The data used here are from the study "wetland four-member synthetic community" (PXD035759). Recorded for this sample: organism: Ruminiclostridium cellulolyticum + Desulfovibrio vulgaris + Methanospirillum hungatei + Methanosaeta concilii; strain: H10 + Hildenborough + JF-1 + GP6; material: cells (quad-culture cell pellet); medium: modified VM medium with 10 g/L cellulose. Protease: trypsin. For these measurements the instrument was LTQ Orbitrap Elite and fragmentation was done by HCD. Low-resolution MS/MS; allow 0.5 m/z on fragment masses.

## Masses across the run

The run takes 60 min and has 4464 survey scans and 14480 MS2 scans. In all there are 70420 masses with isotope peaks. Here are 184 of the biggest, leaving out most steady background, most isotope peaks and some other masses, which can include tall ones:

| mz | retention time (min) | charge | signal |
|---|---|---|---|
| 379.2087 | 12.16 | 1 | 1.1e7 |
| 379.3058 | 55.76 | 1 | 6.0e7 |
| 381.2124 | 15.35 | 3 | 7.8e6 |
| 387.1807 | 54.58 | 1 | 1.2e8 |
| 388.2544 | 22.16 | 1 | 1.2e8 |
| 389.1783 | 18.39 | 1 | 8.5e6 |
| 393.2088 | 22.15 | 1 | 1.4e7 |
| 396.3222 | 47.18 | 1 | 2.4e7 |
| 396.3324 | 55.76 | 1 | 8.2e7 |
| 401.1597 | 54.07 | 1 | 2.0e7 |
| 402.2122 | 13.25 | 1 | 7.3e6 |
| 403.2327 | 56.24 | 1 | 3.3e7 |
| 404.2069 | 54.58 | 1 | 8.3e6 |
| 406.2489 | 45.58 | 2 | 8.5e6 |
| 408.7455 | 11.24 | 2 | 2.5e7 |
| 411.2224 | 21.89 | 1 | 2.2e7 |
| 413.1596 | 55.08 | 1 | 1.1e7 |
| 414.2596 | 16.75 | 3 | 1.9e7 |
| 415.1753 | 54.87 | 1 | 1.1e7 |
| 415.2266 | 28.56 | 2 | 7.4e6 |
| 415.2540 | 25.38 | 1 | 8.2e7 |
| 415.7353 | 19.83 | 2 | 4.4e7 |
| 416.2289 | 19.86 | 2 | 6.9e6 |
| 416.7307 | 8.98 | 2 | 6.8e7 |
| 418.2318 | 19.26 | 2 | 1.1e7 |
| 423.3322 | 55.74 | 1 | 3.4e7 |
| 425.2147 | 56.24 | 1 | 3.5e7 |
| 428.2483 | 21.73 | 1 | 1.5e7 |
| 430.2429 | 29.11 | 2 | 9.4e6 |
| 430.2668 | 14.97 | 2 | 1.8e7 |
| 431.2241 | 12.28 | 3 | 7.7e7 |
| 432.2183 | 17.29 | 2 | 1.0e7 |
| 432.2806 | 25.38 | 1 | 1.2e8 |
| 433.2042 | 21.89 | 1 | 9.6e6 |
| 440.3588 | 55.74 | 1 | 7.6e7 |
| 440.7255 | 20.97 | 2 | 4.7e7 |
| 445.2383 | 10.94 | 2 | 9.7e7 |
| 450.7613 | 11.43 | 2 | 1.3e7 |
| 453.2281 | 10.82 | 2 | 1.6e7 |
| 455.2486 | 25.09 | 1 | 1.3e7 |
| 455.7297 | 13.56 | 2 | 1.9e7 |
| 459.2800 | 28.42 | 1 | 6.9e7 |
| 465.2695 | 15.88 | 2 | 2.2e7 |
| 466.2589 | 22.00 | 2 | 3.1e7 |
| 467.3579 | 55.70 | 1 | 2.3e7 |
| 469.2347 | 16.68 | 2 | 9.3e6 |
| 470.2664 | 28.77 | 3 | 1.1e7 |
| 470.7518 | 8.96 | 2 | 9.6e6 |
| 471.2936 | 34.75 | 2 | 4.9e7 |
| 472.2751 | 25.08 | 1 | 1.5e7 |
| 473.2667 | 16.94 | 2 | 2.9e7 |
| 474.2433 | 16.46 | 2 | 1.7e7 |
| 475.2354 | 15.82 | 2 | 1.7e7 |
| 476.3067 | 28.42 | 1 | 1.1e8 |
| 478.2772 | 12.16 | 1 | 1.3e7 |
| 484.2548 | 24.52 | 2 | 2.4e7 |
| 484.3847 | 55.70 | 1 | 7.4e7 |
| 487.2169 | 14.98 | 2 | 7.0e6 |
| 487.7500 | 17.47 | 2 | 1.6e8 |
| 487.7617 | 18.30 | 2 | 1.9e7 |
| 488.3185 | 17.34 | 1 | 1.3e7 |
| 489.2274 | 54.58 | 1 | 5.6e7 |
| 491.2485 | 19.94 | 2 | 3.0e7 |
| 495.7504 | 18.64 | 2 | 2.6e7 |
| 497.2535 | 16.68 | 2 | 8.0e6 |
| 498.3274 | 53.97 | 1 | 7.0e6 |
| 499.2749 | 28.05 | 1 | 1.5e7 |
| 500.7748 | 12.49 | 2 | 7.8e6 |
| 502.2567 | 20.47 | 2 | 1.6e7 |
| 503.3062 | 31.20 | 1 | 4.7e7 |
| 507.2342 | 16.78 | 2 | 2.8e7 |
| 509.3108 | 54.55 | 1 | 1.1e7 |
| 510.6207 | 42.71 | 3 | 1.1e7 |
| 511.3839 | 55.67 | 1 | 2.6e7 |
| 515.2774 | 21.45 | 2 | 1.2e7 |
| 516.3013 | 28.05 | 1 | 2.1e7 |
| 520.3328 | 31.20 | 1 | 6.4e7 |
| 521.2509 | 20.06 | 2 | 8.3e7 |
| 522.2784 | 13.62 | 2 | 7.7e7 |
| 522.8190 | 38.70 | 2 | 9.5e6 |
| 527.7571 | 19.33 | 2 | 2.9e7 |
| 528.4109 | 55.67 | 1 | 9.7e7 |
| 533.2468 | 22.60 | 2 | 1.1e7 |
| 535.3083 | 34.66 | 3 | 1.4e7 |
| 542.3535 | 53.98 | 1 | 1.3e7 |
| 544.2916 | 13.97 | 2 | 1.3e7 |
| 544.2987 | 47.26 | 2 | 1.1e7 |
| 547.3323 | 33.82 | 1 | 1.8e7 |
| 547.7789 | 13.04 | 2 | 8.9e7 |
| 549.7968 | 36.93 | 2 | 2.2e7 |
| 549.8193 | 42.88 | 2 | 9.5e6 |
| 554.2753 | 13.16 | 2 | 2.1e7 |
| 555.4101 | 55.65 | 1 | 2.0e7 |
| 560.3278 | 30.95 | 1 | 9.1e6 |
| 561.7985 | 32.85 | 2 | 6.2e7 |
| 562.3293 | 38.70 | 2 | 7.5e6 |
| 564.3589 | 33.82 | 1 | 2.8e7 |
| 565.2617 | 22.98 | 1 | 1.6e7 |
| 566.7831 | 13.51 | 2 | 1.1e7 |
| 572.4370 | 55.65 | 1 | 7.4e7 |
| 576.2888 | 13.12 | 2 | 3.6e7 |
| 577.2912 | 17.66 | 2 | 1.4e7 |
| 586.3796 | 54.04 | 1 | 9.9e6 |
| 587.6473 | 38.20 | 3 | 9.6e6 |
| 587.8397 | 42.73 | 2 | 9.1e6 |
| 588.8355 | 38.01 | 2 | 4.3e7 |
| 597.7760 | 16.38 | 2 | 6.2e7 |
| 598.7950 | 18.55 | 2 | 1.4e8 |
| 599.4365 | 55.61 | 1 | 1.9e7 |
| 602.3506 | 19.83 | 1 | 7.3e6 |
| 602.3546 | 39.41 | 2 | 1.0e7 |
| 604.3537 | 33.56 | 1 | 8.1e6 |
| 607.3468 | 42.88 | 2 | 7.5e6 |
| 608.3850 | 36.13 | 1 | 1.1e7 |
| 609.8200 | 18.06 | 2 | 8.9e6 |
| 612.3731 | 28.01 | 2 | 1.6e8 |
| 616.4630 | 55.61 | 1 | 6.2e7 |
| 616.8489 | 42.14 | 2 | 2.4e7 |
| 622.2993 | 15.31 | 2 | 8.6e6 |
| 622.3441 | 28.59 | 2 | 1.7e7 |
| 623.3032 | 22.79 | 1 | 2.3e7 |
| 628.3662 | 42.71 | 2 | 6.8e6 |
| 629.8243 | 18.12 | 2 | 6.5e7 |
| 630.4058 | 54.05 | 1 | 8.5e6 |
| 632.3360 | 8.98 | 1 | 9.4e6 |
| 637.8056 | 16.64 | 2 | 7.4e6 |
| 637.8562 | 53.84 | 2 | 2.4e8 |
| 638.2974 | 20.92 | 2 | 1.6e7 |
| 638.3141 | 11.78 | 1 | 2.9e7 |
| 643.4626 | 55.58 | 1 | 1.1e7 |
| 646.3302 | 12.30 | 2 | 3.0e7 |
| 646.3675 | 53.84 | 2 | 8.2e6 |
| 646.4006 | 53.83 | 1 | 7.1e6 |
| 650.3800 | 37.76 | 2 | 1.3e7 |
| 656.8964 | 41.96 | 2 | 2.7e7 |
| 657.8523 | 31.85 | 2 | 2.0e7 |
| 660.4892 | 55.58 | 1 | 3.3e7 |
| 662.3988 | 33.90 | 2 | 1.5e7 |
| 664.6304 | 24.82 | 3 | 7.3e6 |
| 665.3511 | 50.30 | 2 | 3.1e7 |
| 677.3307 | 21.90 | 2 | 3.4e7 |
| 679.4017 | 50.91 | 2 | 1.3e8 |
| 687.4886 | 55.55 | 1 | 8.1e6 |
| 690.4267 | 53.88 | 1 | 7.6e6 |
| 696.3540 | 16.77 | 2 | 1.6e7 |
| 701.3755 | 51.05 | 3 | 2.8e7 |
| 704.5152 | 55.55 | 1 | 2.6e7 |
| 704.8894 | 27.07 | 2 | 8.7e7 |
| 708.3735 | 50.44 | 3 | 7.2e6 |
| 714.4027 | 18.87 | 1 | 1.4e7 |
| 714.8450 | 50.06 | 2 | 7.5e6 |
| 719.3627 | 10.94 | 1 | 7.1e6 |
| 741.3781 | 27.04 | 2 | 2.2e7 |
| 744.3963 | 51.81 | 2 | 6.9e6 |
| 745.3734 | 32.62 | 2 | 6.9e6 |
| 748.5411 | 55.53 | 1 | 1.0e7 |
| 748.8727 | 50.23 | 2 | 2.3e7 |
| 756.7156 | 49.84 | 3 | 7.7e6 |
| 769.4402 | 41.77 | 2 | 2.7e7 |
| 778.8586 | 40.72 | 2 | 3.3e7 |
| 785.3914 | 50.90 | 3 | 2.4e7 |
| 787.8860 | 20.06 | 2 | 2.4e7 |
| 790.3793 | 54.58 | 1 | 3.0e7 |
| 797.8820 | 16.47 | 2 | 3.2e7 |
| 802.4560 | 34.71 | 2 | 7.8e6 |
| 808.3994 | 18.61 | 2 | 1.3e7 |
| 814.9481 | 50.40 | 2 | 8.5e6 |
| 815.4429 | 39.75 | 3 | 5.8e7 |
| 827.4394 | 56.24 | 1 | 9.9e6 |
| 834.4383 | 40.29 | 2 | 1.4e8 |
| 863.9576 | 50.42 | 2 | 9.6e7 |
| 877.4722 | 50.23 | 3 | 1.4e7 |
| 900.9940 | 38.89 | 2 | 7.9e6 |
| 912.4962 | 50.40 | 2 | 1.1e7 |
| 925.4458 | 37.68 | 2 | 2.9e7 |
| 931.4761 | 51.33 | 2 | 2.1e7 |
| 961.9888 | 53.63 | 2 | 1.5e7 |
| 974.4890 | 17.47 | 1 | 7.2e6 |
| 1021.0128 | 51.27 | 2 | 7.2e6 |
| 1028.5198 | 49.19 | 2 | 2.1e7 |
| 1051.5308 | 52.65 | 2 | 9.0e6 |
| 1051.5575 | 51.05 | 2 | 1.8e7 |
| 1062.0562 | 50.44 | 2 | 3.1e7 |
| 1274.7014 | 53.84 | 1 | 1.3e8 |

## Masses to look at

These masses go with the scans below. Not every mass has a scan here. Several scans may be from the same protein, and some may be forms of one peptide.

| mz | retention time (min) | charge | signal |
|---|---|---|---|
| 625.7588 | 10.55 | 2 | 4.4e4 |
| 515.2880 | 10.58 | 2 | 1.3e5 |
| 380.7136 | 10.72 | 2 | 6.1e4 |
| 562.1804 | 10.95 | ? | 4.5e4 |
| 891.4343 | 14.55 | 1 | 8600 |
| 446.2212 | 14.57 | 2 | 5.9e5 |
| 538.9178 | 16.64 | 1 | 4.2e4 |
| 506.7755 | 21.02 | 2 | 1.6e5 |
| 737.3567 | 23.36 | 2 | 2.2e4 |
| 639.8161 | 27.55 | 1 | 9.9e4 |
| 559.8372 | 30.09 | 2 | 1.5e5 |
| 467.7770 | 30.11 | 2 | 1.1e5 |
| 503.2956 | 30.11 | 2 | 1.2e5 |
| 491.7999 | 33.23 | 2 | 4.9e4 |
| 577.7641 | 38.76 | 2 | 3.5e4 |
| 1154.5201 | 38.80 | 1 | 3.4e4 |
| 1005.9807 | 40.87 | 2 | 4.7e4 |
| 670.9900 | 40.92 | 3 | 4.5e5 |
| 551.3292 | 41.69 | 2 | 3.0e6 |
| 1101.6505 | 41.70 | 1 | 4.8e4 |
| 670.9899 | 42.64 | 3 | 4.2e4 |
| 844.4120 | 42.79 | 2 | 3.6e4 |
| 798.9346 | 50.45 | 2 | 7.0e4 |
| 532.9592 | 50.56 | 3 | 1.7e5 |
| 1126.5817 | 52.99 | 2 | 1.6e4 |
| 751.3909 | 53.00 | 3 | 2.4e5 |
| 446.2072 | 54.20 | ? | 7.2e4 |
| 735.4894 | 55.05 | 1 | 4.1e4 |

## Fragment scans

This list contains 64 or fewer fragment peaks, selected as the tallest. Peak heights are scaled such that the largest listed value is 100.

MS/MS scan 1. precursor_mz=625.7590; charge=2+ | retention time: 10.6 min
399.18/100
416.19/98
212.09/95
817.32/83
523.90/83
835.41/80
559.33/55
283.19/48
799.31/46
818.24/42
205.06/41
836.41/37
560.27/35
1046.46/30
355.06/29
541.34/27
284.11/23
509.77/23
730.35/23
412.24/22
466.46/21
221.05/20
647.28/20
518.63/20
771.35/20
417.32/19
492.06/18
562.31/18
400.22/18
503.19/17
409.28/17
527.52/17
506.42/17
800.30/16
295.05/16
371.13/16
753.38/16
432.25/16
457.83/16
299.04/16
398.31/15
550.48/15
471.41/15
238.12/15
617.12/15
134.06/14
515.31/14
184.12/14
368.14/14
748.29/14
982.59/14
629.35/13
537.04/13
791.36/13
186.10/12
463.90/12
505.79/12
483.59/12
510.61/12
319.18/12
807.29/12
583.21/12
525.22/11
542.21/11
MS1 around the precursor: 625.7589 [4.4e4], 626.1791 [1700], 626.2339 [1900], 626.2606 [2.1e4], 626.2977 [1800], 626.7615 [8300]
Fragment assignments: [(134.06, "y1"), (205.06, "y2"), (295.05, "b2"), (319.18, "y3"), (399.18, "y4-NH3"), (400.22, "y4-NH3 M+1"), (416.19, "y4"), (417.32, "y4 M+1"), (432.25, "b3"), (503.19, "y5"), (523.90, "b10^2+"), (559.33, "b11^2+"), (629.35, "b6-H2O"), (647.28, "b6"), (730.35, "b7-H2O"), (748.29, "b7"), (817.32, "b8-H2O"), (818.24, "b8-H2O M+1"), (835.41, "b8"), (836.41, "b8 M+1"), (1046.46, "b10")]
Leading candidate: FM[Oxidation]HGASTSPNAD, 99%

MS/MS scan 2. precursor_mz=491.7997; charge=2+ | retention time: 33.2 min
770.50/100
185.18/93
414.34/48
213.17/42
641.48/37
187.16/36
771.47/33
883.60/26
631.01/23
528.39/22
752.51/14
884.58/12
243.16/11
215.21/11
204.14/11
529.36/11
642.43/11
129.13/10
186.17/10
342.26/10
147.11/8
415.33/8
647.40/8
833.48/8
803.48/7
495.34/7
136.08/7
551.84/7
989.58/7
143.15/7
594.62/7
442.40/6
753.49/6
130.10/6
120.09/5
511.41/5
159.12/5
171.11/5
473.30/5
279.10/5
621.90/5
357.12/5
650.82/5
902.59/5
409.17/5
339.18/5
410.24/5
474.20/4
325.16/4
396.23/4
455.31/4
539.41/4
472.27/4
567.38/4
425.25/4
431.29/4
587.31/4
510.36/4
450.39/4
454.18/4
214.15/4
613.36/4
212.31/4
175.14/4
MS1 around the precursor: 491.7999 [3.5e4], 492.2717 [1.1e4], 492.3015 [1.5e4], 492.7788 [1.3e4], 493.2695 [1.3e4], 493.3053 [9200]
Fragment assignments: [(129.13, "y1-H2O"), (147.11, "y1"), (185.18, "a2"), (187.16, "y2-NH3"), (204.14, "y2"), (213.17, "b2"), (342.26, "b3"), (414.34, "y4"), (415.33, "y4 M+1"), (442.40, "y8^2+"), (455.31, "b4"), (510.36, "y5-H2O"), (511.41, "y5-NH3"), (528.39, "y5"), (641.48, "y6"), (642.43, "y6 M+1"), (752.51, "y7-H2O"), (770.50, "y7"), (771.47, "y7 M+1"), (883.60, "y8"), (884.58, "y8 M+1")]
Leading candidate: VLELNPLGK, 99%

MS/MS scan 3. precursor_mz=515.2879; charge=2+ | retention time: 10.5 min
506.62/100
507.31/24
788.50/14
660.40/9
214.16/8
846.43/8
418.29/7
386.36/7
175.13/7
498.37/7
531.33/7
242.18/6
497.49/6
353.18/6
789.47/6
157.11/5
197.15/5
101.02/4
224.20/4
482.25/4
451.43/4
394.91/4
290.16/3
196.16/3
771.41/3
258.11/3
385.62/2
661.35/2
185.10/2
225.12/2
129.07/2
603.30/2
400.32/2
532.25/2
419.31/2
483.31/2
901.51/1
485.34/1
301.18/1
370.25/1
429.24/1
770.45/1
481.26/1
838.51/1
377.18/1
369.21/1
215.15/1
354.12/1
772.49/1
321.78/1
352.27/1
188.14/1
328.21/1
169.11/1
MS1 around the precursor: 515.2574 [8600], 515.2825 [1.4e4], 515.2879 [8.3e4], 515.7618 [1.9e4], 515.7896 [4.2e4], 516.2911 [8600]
Fragment assignments: [(101.02, "a1"), (157.11, "y1-H2O"), (175.13, "y1"), (214.16, "a2"), (224.20, "b2-H2O"), (242.18, "b2"), (290.16, "y2"), (353.18, "b3-NH3"), (354.12, "b3-NH3 M+1"), (394.91, "y6^2+"), (418.29, "y3"), (419.31, "y3 M+1"), (451.43, "y7^2+"), (482.25, "b4-NH3"), (483.31, "b4-NH3 M+1"), (506.62, "p-H2O^2+"), (531.33, "y4"), (532.25, "y4 M+1"), (660.40, "y5"), (661.35, "y5 M+1"), (771.41, "y6-NH3"), (772.49, "y6-NH3 M+1"), (788.50, "y6"), (789.47, "y6 M+1")]
Leading candidate: QLQEIKDR, 99%

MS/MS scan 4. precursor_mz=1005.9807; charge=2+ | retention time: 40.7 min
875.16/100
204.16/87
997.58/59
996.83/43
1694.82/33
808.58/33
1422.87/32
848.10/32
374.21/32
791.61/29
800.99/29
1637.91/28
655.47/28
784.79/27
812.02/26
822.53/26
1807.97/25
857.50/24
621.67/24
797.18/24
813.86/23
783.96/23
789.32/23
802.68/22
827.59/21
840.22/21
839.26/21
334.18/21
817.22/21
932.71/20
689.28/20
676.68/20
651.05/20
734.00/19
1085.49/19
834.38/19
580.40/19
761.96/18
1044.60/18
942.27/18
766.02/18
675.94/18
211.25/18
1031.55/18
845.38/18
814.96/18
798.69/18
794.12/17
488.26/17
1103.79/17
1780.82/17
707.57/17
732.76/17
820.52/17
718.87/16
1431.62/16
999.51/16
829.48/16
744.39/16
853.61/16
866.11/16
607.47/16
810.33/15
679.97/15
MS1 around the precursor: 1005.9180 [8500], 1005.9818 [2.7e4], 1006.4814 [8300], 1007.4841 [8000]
Fragment assignments: [(204.16, "y2"), (334.18, "b3"), (374.21, "y4"), (488.26, "y5"), (580.40, "b5"), (766.02, "y14^2+"), (822.53, "y8-NH3"), (848.10, "b15^2+"), (875.16, "y16^2+"), (932.71, "y17^2+"), (996.83, "p-H2O^2+"), (1085.49, "b9"), (1422.87, "b12"), (1431.62, "y13"), (1637.91, "b14"), (1694.82, "b15"), (1807.97, "b16")]
Leading candidate: FDAFVADRYSSYTNGIGK, 99%

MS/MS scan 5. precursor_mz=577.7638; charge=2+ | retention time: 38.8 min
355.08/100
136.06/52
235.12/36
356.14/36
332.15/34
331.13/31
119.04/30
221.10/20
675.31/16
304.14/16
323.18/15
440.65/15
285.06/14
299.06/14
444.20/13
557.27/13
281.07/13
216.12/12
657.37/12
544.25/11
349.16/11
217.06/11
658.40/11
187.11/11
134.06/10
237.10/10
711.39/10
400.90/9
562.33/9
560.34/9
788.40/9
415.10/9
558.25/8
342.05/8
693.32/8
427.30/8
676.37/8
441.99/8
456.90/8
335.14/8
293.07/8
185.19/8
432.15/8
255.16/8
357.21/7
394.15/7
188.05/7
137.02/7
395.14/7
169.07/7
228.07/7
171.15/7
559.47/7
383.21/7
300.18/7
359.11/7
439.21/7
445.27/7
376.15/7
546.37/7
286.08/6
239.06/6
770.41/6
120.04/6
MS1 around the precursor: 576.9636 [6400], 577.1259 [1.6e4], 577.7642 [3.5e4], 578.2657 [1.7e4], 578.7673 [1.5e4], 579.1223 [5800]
Fragment assignments: [(134.06, "y1"), (136.06, "Imm-Y"), (169.07, "b2-H2O"), (187.11, "b2"), (235.12, "y2"), (331.13, "y3-H2O"), (332.15, "b3-H2O"), (349.16, "y3"), (444.20, "y4-H2O"), (557.27, "y5-H2O"), (562.33, "b5-H2O"), (675.31, "b6-H2O"), (693.32, "b6"), (788.40, "b7-H2O or y7-NH3")]
Leading candidate: EGYETLLNTD, 99%

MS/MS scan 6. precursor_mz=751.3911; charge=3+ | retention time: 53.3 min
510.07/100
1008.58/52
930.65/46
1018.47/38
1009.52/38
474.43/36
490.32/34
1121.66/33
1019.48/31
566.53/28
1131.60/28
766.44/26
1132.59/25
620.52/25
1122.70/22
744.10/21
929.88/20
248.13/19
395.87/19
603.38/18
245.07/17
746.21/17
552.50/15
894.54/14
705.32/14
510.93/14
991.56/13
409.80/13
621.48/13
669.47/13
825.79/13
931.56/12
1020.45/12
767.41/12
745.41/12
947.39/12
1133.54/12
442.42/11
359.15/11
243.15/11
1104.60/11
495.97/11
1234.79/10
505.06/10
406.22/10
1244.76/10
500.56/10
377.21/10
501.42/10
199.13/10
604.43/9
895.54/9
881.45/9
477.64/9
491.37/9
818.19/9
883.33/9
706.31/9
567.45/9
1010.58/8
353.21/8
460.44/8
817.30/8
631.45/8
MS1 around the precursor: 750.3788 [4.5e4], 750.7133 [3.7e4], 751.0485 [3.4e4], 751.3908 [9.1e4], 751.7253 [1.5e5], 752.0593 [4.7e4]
Fragment assignments: [(248.13, "y2"), (353.21, "b6^2+"), (377.21, "y3"), (409.80, "b7^2+"), (474.43, "b8^2+"), (490.32, "y4"), (491.37, "y4 M+1"), (510.07, "b9^2+"), (552.50, "y9-H2O^2+"), (566.53, "b10^2+"), (603.38, "y5"), (604.43, "y5 M+1"), (705.32, "b6"), (744.10, "b13^2+"), (745.41, "p-H2O^3+"), (766.44, "y6"), (767.41, "y6 M+1"), (817.30, "b14-NH3^2+"), (894.54, "y7"), (895.54, "y7 M+1"), (947.39, "b8"), (991.56, "y8-NH3"), (1008.58, "y8"), (1009.52, "y8 M+1"), (1018.47, "b9"), (1019.48, "b9 M+1"), (1104.60, "y9-NH3"), (1121.66, "y9"), (1122.70, "y9 M+1"), (1131.60, "b10"), (1234.79, "y10"), (1244.76, "b11")]
Leading candidate: SGRQEM[Oxidation]LEALLNQYILETK, 99%

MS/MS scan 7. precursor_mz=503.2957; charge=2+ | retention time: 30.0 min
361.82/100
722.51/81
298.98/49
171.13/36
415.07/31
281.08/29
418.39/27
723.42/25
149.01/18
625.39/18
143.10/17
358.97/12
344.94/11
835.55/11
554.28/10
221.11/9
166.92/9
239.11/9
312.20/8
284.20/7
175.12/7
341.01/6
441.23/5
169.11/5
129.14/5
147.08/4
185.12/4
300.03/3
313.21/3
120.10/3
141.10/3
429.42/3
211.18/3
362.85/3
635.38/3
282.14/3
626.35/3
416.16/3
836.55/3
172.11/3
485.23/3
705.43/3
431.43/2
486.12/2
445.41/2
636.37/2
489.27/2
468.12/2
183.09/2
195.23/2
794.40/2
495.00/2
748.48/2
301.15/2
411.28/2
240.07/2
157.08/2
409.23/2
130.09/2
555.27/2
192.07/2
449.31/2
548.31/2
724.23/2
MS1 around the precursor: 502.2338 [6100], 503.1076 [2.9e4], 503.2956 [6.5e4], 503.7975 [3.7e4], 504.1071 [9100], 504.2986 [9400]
Fragment assignments: [(143.10, "a2"), (157.08, "y1-H2O"), (171.13, "b2"), (175.12, "y1"), (284.20, "b3"), (312.20, "y2"), (361.82, "y6^2+"), (418.39, "y7^2+"), (441.23, "y3"), (554.28, "y4"), (555.27, "y4 M+1"), (625.39, "y5"), (626.35, "y5 M+1"), (705.43, "y6-NH3"), (722.51, "y6"), (723.42, "y6 M+1"), (835.55, "y7"), (836.55, "y7 M+1")]
Leading candidate: AVLPALEHR, 99%

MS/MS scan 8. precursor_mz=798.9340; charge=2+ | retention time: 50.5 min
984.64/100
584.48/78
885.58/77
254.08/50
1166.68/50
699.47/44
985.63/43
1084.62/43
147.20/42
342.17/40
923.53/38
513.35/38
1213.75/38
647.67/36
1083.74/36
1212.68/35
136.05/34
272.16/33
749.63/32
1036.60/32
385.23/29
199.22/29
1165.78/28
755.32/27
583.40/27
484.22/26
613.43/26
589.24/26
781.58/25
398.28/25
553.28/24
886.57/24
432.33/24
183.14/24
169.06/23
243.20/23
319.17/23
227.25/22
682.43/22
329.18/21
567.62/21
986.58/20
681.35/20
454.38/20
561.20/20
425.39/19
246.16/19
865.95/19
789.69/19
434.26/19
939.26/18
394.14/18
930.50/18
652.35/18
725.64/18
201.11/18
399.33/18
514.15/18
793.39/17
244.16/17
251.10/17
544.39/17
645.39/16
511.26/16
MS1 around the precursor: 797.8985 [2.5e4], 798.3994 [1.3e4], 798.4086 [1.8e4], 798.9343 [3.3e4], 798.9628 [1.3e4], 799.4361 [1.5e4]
Fragment assignments: [(136.05, "Imm-Y"), (147.20, "y1"), (201.11, "y2-NH3"), (319.17, "y3"), (432.33, "y4 or b4"), (544.39, "b5-NH3"), (583.40, "y10^2+ or b10^2+"), (647.67, "y11^2+"), (749.63, "y13^2+"), (923.53, "y8"), (1036.60, "y9"), (1165.78, "y10")]
Leading candidate: VGFKELEQYALTAK, 98%

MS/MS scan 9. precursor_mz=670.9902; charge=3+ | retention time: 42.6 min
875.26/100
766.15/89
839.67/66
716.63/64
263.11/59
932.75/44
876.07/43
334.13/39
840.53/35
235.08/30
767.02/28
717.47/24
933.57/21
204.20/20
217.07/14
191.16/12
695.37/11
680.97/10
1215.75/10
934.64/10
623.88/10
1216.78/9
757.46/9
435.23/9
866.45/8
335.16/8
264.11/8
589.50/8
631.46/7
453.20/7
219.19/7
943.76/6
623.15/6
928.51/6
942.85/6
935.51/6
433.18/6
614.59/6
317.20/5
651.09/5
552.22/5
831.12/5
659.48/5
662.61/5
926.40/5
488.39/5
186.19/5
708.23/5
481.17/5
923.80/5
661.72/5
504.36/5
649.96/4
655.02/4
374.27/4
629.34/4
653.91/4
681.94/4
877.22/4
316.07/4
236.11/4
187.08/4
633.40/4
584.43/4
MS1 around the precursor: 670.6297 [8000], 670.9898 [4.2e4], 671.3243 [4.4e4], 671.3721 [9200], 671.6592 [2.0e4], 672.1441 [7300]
The same neutral mass as scan 4, in a different charge state, but 2 min later. Recurring here: that scan's b3, y2, y4, y5, y16^2+ and y17^2+.
Fragment assignments: [(186.19, "y2-H2O"), (204.20, "y2"), (235.08, "a2"), (263.11, "b2"), (316.07, "b3-H2O"), (317.20, "y3"), (334.13, "b3"), (374.27, "y4"), (481.17, "b4"), (488.39, "y5"), (589.50, "y6"), (633.40, "b6-H2O"), (680.97, "y12^2+"), (716.63, "y13^2+"), (766.15, "y14^2+ or b7"), (839.67, "y15^2+ or y8"), (875.26, "y16^2+"), (926.40, "y9"), (932.75, "y17^2+")]
Leading candidate: FDAFVADRYSSYTNGIGK, 99%

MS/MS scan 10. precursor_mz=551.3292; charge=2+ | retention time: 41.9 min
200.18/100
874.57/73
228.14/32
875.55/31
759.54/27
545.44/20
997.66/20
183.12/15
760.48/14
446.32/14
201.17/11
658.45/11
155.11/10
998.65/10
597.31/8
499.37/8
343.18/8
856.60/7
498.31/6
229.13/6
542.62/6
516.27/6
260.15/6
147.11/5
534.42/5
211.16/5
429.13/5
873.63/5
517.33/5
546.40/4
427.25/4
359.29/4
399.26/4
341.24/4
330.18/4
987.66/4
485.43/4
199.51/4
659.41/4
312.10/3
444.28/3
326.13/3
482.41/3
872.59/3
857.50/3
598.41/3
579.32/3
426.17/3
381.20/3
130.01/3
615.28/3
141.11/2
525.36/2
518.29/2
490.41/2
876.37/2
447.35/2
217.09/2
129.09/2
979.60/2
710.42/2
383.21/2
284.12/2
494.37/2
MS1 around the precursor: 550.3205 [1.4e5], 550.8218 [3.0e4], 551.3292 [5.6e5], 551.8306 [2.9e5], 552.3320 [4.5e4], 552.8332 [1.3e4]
Fragment assignments: [(129.09, "y1-H2O"), (147.11, "y1"), (200.18, "a2"), (211.16, "b2-NH3"), (228.14, "b2"), (260.15, "y2"), (326.13, "b3-NH3"), (341.24, "y3-H2O"), (343.18, "b3"), (359.29, "y3"), (426.17, "b4-H2O"), (427.25, "b4-NH3"), (444.28, "b4"), (446.32, "y4"), (447.35, "y4 M+1"), (545.44, "y5"), (546.40, "y5 M+1"), (658.45, "y6"), (659.41, "y6 M+1"), (759.54, "y7"), (760.48, "y7 M+1"), (856.60, "y8-H2O"), (874.57, "y8"), (875.55, "y8 M+1"), (987.66, "y9")]
Leading candidate: NLDTIVSVIK, 99%

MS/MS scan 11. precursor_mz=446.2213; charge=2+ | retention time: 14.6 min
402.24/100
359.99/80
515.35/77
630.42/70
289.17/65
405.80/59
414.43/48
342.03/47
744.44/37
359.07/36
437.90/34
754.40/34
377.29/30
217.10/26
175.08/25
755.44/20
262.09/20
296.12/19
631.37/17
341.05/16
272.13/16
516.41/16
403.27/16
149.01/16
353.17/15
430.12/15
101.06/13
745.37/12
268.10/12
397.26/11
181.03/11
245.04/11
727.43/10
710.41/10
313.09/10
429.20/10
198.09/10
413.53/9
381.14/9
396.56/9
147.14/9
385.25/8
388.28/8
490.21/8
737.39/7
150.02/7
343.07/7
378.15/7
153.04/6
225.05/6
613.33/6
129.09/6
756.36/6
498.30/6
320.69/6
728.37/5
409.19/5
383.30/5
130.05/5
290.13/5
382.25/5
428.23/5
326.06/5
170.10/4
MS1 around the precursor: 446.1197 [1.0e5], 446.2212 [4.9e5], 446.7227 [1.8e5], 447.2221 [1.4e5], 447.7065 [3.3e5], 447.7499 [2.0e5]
Fragment assignments: [(175.08, "y1"), (245.04, "b2-NH3"), (262.09, "b2"), (272.13, "y2-NH3"), (289.17, "y2"), (359.07, "b3-H2O"), (385.25, "y3-NH3"), (402.24, "y3"), (403.27, "y3 M+1"), (490.21, "b4"), (498.30, "y4-NH3"), (515.35, "y4"), (516.41, "y4 M+1"), (613.33, "y5-NH3"), (630.42, "y5"), (631.37, "y5 M+1"), (727.43, "y6-NH3"), (728.37, "y6-NH3 M+1"), (744.44, "y6"), (745.37, "y6 M+1")]
Leading candidate: M[Oxidation]NDLLNR, 99%

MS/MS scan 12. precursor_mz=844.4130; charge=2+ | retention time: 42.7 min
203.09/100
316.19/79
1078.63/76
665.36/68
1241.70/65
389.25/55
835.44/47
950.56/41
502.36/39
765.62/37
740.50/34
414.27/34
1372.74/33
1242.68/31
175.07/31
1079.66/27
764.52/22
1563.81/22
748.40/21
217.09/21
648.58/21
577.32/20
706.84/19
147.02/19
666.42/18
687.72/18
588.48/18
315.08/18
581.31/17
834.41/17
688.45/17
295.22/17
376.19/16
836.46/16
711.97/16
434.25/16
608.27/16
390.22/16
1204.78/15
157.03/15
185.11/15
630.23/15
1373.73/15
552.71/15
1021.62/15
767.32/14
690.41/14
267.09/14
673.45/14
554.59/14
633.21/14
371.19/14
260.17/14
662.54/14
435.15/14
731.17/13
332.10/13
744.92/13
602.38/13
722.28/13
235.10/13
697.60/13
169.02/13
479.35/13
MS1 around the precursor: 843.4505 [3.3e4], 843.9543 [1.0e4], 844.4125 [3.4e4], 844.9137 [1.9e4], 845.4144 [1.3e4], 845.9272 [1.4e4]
Fragment assignments: [(147.02, "y1"), (175.07, "a2"), (185.11, "b2-H2O"), (203.09, "b2"), (316.19, "b3"), (332.10, "y3"), (371.19, "y4-H2O"), (389.25, "y4"), (390.22, "y4 M+1"), (502.36, "y5"), (665.36, "y6"), (666.42, "y6 M+1"), (764.52, "y7"), (950.56, "y9"), (1021.62, "y10"), (1078.63, "y11"), (1079.66, "y11 M+1"), (1241.70, "y12"), (1242.68, "y12 M+1"), (1372.74, "y13"), (1373.73, "y13 M+1")]
Leading candidate: MAIMYGADAVYIGGQK, 99%

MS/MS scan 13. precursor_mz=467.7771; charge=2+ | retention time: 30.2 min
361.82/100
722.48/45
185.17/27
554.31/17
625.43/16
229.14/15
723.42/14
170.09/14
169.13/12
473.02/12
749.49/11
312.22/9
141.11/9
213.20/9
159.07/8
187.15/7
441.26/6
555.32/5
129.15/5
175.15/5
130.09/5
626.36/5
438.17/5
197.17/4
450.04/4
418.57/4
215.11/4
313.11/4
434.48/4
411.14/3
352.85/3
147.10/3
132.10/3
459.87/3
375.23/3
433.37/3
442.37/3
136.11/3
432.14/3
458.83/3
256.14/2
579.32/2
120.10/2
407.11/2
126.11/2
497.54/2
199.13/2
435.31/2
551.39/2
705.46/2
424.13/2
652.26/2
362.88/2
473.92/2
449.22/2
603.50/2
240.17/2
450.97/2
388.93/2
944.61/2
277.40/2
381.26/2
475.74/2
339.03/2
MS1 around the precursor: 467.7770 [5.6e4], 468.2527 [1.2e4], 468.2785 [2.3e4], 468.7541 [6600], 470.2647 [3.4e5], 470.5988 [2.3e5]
Relative to scan 7, this peptide measures about 71.04 Da lighter. The two peak together, so the shorter may have broken off the longer in the ion source. Recurring here: scan 7's y1, y2, y3, y4, y5, y6 and y6^2+. Shifted by that mass: scan 7's b3 to 213.20 (b2 here).
Fragment assignments: [(175.15, "y1"), (185.17, "a2"), (213.20, "b2"), (312.22, "y2"), (361.82, "y6^2+"), (381.26, "b4"), (441.26, "y3"), (458.83, "p-H2O^2+"), (554.31, "y4"), (555.32, "y4 M+1"), (625.43, "y5"), (626.36, "y5 M+1"), (705.46, "y6-NH3"), (722.48, "y6"), (723.42, "y6 M+1")]
Leading candidate: VLPALEHR, 99%

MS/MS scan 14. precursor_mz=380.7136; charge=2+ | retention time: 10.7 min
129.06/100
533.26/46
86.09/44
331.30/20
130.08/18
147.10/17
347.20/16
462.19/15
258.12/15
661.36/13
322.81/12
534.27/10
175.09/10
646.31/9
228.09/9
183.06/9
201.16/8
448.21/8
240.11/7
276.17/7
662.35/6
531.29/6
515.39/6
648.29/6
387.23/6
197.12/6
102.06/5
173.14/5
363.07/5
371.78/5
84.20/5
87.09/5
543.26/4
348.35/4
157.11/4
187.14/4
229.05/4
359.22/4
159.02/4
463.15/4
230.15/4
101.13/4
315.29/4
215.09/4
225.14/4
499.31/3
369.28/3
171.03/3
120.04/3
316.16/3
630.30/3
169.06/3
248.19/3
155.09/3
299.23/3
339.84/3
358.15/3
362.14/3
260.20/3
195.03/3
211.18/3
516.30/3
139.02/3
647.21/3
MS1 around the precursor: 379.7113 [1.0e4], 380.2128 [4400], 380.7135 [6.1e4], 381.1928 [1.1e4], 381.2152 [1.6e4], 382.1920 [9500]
Fragment assignments: [(129.06, "y1-H2O"), (147.10, "y1"), (211.18, "b2-NH3"), (228.09, "b2"), (258.12, "y2-H2O or y5-H2O^2+"), (276.17, "y2"), (533.26, "y5"), (534.27, "y5 M+1"), (630.30, "y6-NH3")]
Leading candidate: LNSGLEK, 95%

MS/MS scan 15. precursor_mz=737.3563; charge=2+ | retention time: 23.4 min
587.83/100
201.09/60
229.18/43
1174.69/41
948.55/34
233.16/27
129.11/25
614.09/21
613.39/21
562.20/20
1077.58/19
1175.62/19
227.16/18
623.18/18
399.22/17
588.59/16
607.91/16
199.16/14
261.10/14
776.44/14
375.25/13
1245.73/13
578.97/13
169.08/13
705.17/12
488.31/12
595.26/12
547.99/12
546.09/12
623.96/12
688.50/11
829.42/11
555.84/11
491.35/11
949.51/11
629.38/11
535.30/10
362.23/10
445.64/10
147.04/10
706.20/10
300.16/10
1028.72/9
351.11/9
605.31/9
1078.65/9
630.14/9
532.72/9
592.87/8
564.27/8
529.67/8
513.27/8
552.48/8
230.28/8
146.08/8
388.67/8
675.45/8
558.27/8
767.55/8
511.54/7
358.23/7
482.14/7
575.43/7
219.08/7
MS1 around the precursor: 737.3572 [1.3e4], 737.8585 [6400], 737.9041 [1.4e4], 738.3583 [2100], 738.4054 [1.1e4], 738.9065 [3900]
Fragment assignments: [(129.11, "y1-H2O"), (147.04, "y1"), (201.09, "a2"), (229.18, "b2"), (261.10, "y2"), (300.16, "b3"), (362.23, "y3"), (388.67, "y7^2+"), (491.35, "y4"), (562.20, "y5"), (587.83, "y11^2+"), (675.45, "y6"), (776.44, "y7"), (948.55, "y9"), (949.51, "y9 M+1"), (1077.58, "y10"), (1078.65, "y10 M+1"), (1174.69, "y11"), (1175.62, "y11 M+1"), (1245.73, "y12")]
Leading candidate: DIAPEGDTLAETNK, 99%

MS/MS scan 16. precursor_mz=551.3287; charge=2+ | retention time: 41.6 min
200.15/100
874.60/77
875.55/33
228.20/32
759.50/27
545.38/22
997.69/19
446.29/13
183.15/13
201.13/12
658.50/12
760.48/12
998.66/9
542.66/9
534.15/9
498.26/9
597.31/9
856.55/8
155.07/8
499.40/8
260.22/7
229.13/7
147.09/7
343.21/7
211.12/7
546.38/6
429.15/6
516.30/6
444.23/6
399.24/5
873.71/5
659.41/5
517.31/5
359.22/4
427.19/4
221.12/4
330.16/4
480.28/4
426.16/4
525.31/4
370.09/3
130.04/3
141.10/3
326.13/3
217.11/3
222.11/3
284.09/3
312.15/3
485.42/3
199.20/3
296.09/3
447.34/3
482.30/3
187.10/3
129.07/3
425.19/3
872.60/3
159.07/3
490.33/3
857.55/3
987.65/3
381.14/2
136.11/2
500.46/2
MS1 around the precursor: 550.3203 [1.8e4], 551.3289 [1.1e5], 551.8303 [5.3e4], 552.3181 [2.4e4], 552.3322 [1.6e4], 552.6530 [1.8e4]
The same precursor as scan 10 and at about the same time. Recurring here: scan 10's y2, y3, y4, y5, y6, y7, y8 and y9.
Fragment assignments: [(129.07, "y1-H2O"), (130.04, "y1-NH3"), (147.09, "y1"), (200.15, "a2"), (211.12, "b2-NH3"), (228.20, "b2"), (260.22, "y2"), (326.13, "b3-NH3"), (343.21, "b3"), (359.22, "y3"), (426.16, "b4-H2O"), (427.19, "b4-NH3"), (444.23, "b4"), (446.29, "y4"), (447.34, "y4 M+1"), (542.66, "p-H2O^2+"), (545.38, "y5"), (546.38, "y5 M+1"), (658.50, "y6"), (659.41, "y6 M+1"), (759.50, "y7"), (760.48, "y7 M+1"), (856.55, "y8-H2O"), (874.60, "y8"), (875.55, "y8 M+1"), (987.65, "y9")]
Leading candidate: NLDTIVSVIK, 99%

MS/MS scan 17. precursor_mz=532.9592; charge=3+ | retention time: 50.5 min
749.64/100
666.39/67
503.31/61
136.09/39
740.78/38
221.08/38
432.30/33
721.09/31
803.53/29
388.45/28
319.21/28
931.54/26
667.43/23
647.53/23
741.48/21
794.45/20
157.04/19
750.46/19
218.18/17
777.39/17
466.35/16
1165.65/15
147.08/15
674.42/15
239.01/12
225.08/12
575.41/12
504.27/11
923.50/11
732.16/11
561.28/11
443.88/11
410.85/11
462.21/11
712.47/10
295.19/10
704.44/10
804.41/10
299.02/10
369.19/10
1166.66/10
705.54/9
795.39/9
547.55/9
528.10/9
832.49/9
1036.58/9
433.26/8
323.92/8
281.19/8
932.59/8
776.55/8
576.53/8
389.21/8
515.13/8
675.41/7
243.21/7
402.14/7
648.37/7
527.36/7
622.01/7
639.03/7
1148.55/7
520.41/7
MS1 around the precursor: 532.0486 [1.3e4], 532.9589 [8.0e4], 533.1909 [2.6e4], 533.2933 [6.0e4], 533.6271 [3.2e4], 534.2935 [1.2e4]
Same neutral mass as scan 8, at another charge and at about the same time. Recurring here: that scan's y1, y3, y8, y9, y11^2+ and y13^2+.
Fragment assignments: [(136.09, "Imm-Y"), (147.08, "y1"), (157.04, "b2"), (218.18, "y2"), (281.19, "b5^2+"), (319.21, "y3"), (402.14, "b7^2+"), (432.30, "y4 or b4"), (462.21, "y8^2+"), (466.35, "b8^2+"), (503.31, "y5"), (504.27, "y5 M+1"), (527.36, "p-H2O^3+"), (561.28, "b5"), (647.53, "y11^2+"), (666.39, "y6"), (667.43, "y6 M+1"), (674.42, "b6"), (675.41, "b6 M+1"), (721.09, "y12^2+"), (749.64, "y13^2+"), (777.39, "y7-NH3"), (794.45, "y7"), (795.39, "y7 M+1"), (803.53, "b7"), (804.41, "b7 M+1"), (923.50, "y8"), (931.54, "b8"), (932.59, "b8 M+1"), (1036.58, "y9"), (1165.65, "y10 or b10")]
Leading candidate: VGFKELEQYALTAK, 99%

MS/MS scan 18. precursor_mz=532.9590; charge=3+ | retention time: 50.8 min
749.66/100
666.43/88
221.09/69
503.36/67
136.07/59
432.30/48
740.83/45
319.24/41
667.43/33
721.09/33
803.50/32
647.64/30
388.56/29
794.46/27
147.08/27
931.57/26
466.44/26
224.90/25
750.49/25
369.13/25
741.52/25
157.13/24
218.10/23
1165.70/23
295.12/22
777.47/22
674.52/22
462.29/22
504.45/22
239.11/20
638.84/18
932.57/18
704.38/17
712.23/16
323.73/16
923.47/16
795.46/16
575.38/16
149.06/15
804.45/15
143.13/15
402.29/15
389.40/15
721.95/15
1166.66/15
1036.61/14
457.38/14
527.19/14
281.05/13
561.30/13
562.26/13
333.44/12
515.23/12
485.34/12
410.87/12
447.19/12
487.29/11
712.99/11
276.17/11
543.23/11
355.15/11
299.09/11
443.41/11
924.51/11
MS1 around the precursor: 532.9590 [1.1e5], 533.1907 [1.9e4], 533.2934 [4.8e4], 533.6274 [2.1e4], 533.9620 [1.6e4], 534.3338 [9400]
The same precursor as scan 17 and at about the same time. Shared peaks include that scan's y6, y7, y8, y8^2+, y9, y11^2+, y12^2+ and y13^2+.
Fragment assignments: [(136.07, "Imm-Y"), (147.08, "y1"), (157.13, "b2"), (218.10, "y2"), (276.17, "a3"), (319.24, "y3"), (402.29, "b7^2+"), (432.30, "y4 or b4"), (457.38, "b8-H2O^2+"), (462.29, "y8^2+"), (466.44, "b8^2+"), (485.34, "y5-H2O"), (503.36, "y5"), (504.45, "y5 M+1"), (527.19, "p-H2O^3+"), (561.30, "b5"), (647.64, "y11^2+"), (666.43, "y6"), (667.43, "y6 M+1"), (674.52, "b6"), (721.09, "y12^2+"), (749.66, "y13^2+"), (777.47, "y7-NH3"), (794.46, "y7"), (795.46, "y7 M+1"), (803.50, "b7"), (804.45, "b7 M+1"), (923.47, "y8"), (924.51, "y8 M+1"), (931.57, "b8"), (932.57, "b8 M+1"), (1036.61, "y9"), (1165.70, "y10 or b10")]
Leading candidate: VGFKELEQYALTAK, 99%

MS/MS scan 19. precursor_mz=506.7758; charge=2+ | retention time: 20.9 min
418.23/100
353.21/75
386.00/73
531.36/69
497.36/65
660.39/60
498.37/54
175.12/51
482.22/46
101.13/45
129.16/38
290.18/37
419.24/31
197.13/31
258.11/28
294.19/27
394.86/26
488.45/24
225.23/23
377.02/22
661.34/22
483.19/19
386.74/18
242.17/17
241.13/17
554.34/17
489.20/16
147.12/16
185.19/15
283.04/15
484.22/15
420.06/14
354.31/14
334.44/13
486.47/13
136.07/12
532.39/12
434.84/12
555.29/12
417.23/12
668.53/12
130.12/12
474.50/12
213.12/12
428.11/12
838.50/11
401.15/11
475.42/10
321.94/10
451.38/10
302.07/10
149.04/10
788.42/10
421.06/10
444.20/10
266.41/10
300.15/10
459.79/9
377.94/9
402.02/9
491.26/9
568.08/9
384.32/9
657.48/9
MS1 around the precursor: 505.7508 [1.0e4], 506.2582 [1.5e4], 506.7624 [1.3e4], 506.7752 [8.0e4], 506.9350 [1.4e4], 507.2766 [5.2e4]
Relative to scan 3, this peptide measures about 17.02 Da lighter. The peaks in common include scan 3's y1, y2, y3, y4, y5, y6, y6^2+ and y7^2+. Moved by the same mass: scan 3's b2 to 225.23.
Fragment assignments: [(175.12, "y1"), (197.13, "a2"), (225.23, "b2"), (266.41, "y4^2+"), (290.18, "y2"), (353.21, "b3"), (354.31, "b3 M+1"), (394.86, "y6^2+"), (418.23, "y3"), (419.24, "y3 M+1"), (451.38, "y7^2+"), (482.22, "b4"), (483.19, "b4 M+1"), (531.36, "y4"), (532.39, "y4 M+1"), (660.39, "y5"), (661.34, "y5 M+1"), (788.42, "y6"), (838.50, "b7")]
Leading candidate: [Gln->pyro-Glu]-QLQEIKDR, 99%

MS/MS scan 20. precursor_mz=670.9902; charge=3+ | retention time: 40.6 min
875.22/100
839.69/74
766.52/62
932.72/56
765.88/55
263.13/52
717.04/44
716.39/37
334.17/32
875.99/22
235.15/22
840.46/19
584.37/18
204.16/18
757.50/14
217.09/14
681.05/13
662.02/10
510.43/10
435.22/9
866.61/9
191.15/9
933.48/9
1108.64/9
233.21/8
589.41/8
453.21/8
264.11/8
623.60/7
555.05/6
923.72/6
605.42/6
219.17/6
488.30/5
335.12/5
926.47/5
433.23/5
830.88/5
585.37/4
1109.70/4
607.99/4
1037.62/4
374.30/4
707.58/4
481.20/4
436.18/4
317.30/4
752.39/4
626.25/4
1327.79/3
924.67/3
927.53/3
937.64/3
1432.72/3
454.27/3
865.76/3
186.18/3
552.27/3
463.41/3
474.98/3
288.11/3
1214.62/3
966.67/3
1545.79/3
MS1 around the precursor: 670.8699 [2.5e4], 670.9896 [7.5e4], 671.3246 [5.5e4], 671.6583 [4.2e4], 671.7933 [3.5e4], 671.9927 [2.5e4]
The same precursor as scan 9, but 2 min earlier. Shared peaks include that scan's y4, y5, y6, y9, y12^2+, y13^2+, y16^2+ and y17^2+.
Fragment assignments: [(186.18, "y2-H2O"), (204.16, "y2"), (235.15, "a2"), (263.13, "b2"), (317.30, "y3"), (334.17, "b3"), (374.30, "y4"), (481.20, "b4"), (488.30, "y5"), (552.27, "a5"), (589.41, "y6"), (623.60, "y11^2+"), (681.05, "y12^2+"), (716.39, "y13^2+"), (752.39, "y7"), (765.88, "y14^2+"), (839.69, "y15^2+ or y8"), (875.22, "y16^2+"), (926.47, "y9"), (927.53, "y9 M+1"), (932.72, "y17^2+")]
Leading candidate: FDAFVADRYSSYTNGIGK, 99%

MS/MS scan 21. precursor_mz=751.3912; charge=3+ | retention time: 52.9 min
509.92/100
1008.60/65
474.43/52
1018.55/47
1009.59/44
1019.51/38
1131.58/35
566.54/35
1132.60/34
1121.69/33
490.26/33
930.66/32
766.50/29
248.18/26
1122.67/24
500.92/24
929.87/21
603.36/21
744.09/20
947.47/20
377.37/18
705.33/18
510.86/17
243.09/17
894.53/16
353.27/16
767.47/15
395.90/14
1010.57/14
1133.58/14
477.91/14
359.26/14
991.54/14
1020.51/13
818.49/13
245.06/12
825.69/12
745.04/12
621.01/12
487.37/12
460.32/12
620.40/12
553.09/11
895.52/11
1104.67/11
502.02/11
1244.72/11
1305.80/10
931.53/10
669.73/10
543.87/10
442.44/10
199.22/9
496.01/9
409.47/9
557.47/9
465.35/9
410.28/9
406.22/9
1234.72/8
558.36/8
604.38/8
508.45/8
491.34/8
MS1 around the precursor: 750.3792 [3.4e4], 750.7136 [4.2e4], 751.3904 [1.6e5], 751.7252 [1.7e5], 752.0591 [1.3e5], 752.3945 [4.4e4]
Same precursor as scan 6 and at about the same time. Shared peaks include scan 6's y3, y4, y5, y6, y7, y8, y9 and y10.
Fragment assignments: [(248.18, "y2"), (353.27, "b6^2+"), (359.26, "y3-H2O"), (377.37, "y3"), (474.43, "b8^2+"), (490.26, "y4"), (491.34, "y4 M+1"), (500.92, "b9-H2O^2+"), (509.92, "b9^2+"), (557.47, "b10-H2O^2+"), (566.54, "b10^2+"), (603.36, "y5"), (604.38, "y5 M+1"), (705.33, "b6"), (744.09, "b13^2+"), (766.50, "y6"), (767.47, "y6 M+1"), (818.49, "b7"), (825.69, "b14^2+"), (894.53, "y7"), (895.52, "y7 M+1"), (947.47, "b8"), (991.54, "y8-NH3"), (1008.60, "y8"), (1009.59, "y8 M+1"), (1018.55, "b9"), (1019.51, "b9 M+1"), (1104.67, "y9-NH3"), (1121.69, "y9"), (1122.67, "y9 M+1"), (1131.58, "b10"), (1234.72, "y10"), (1244.72, "b11"), (1305.80, "y11")]
Leading candidate: SGRQEM[Oxidation]LEALLNQYILETK, 99%

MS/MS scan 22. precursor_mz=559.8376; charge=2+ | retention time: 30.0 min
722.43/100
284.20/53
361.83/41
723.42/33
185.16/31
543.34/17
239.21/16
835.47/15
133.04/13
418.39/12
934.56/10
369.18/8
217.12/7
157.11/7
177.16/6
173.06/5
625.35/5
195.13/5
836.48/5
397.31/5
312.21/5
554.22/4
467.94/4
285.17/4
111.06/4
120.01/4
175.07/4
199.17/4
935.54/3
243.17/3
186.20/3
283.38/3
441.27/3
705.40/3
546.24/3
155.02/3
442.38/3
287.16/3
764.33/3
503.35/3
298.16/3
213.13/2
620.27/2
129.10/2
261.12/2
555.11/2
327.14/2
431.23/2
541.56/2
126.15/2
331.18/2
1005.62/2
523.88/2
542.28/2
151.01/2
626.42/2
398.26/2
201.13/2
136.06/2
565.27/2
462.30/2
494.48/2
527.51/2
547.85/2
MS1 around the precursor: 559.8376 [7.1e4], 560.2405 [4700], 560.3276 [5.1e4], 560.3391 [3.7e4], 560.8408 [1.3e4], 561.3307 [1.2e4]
Against scan 7, the neutral mass is about 113.08 Da heavier. The two peak together, so the shorter may have broken off the longer in the ion source. Shared peaks include that scan's y2, y3, y4, y5, y6, y6^2+, y7 and y7^2+. Moved by the same mass: scan 7's b2 to 284.20 (b3 here), b3 to 397.31 (b4 here).
Fragment assignments: [(175.07, "y1"), (185.16, "b2"), (284.20, "b3"), (312.21, "y2"), (361.83, "y6^2+"), (369.18, "a4"), (397.31, "b4"), (398.26, "b4 M+1"), (418.39, "y7^2+"), (441.27, "y3"), (467.94, "y8^2+"), (503.35, "y9^2+"), (554.22, "y4"), (625.35, "y5"), (626.42, "y5 M+1"), (705.40, "y6-NH3"), (722.43, "y6"), (723.42, "y6 M+1"), (835.47, "y7"), (836.48, "y7 M+1"), (934.56, "y8"), (935.54, "y8 M+1")]
Leading candidate: LAVLPALEHR, 99%

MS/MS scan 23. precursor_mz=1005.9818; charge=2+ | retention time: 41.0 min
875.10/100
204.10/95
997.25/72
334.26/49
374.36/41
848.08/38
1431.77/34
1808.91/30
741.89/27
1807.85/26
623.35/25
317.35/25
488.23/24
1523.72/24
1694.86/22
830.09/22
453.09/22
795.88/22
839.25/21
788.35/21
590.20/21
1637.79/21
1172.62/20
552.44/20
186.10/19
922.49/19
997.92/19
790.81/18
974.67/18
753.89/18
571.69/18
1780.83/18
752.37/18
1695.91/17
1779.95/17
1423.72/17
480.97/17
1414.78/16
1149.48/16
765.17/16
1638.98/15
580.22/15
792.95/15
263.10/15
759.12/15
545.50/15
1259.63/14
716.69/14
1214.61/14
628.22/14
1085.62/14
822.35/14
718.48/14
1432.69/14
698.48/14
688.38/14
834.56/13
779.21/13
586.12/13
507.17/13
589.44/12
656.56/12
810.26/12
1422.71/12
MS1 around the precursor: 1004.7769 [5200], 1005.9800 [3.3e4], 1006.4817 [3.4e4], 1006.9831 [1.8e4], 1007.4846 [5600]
Same neutral mass as scan 9, in a different charge state, but 2 min earlier. Recurring here: that scan's b3, y2, y3, y4, y5, y6, y13^2+ and y16^2+.
Fragment assignments: [(186.10, "y2-H2O"), (204.10, "y2"), (263.10, "b2"), (317.35, "y3"), (334.26, "b3"), (374.36, "y4"), (488.23, "y5"), (545.50, "y10^2+"), (552.44, "a5"), (580.22, "b5"), (589.44, "y6"), (623.35, "a6 or y11^2+"), (716.69, "y13^2+"), (752.37, "y7"), (848.08, "b15^2+"), (875.10, "y16^2+"), (922.49, "b8"), (997.25, "p-H2O^2+"), (1085.62, "b9"), (1172.62, "b10"), (1259.63, "b11"), (1414.78, "y13-NH3"), (1422.71, "b12"), (1431.77, "y13"), (1432.69, "y13 M+1"), (1523.72, "b13"), (1637.79, "b14"), (1638.98, "b14 M+1"), (1694.86, "b15"), (1695.91, "b15 M+1"), (1779.95, "a16"), (1807.85, "b16"), (1808.91, "b16 M+1")]
Leading candidate: FDAFVADRYSSYTNGIGK, 99%

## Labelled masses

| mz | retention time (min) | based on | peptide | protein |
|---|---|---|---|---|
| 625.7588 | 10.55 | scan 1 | FM[Oxidation]HGASTSPNAD | xylA |
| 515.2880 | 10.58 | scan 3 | QLQEIKDR | Uncharacterized protein (B8I1W9) |
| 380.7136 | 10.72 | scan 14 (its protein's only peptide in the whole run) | LNSGLEK | Amino acid ABC transporter substrate-binding protein, PAAT family (Q2FQ98) (rests on one peptide) |
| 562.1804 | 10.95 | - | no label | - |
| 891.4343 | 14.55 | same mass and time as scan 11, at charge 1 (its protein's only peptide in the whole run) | M[Oxidation]NDLLNR | Ferritin (B8I3V4) (rests on one peptide) |
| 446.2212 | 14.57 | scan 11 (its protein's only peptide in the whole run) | M[Oxidation]NDLLNR | Ferritin (B8I3V4) (rests on one peptide) |
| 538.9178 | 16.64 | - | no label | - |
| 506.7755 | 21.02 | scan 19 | [Gln->pyro-Glu]-QLQEIKDR | Uncharacterized protein (B8I1W9) |
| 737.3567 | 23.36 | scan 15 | DIAPEGDTLAETNK | xylA |
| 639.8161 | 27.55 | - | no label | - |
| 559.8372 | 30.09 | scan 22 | LAVLPALEHR | Uncharacterized protein (B8I1W9) |
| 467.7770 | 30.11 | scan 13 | VLPALEHR | Uncharacterized protein (B8I1W9) |
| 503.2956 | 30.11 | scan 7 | AVLPALEHR | Uncharacterized protein (B8I1W9) |
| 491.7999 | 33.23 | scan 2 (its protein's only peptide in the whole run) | VLELNPLGK | Pyruvate ferredoxin oxidoreductase, iron-sulfur binding subunit, putative (Q72AP8) (rests on one peptide) |
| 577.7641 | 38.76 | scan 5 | EGYETLLNTD | xylA |
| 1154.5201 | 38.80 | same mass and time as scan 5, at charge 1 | EGYETLLNTD | xylA |
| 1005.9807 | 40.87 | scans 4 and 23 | FDAFVADRYSSYTNGIGK | xylA |
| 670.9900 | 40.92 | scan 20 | FDAFVADRYSSYTNGIGK | xylA |
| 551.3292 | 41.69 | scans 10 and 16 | NLDTIVSVIK | xylA |
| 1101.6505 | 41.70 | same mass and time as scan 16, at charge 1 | NLDTIVSVIK | xylA |
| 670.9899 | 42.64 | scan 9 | FDAFVADRYSSYTNGIGK | xylA |
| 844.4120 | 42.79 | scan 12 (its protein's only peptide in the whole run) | MAIMYGADAVYIGGQK | Peptidase U32 (B8I202) (rests on one peptide) |
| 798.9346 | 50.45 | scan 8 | VGFKELEQYALTAK | xylA |
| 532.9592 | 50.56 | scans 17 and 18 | VGFKELEQYALTAK | xylA |
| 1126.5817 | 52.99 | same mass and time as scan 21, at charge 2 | SGRQEM[Oxidation]LEALLNQYILETK | xylA |
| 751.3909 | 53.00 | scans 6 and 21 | SGRQEM[Oxidation]LEALLNQYILETK | xylA |
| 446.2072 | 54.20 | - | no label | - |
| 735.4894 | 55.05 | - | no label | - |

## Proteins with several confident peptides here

- Scans 1, 4, 5, 6, 8, 9, 10, 15, 16, 17, 18, 20, 21 and 23: 7 peptides of Xylose isomerase (xylA, B8I1T2). These scans cover residues 104-127, 150-161, 192-201, 379-396, 403-416 and 421-439 of its 439 residues.
- Scans 3, 7, 13, 19 and 22: 4 peptides of Uncharacterized protein (Ccel_1441, B8I1W9). These scans cover residues 5-22 of its 314 residues.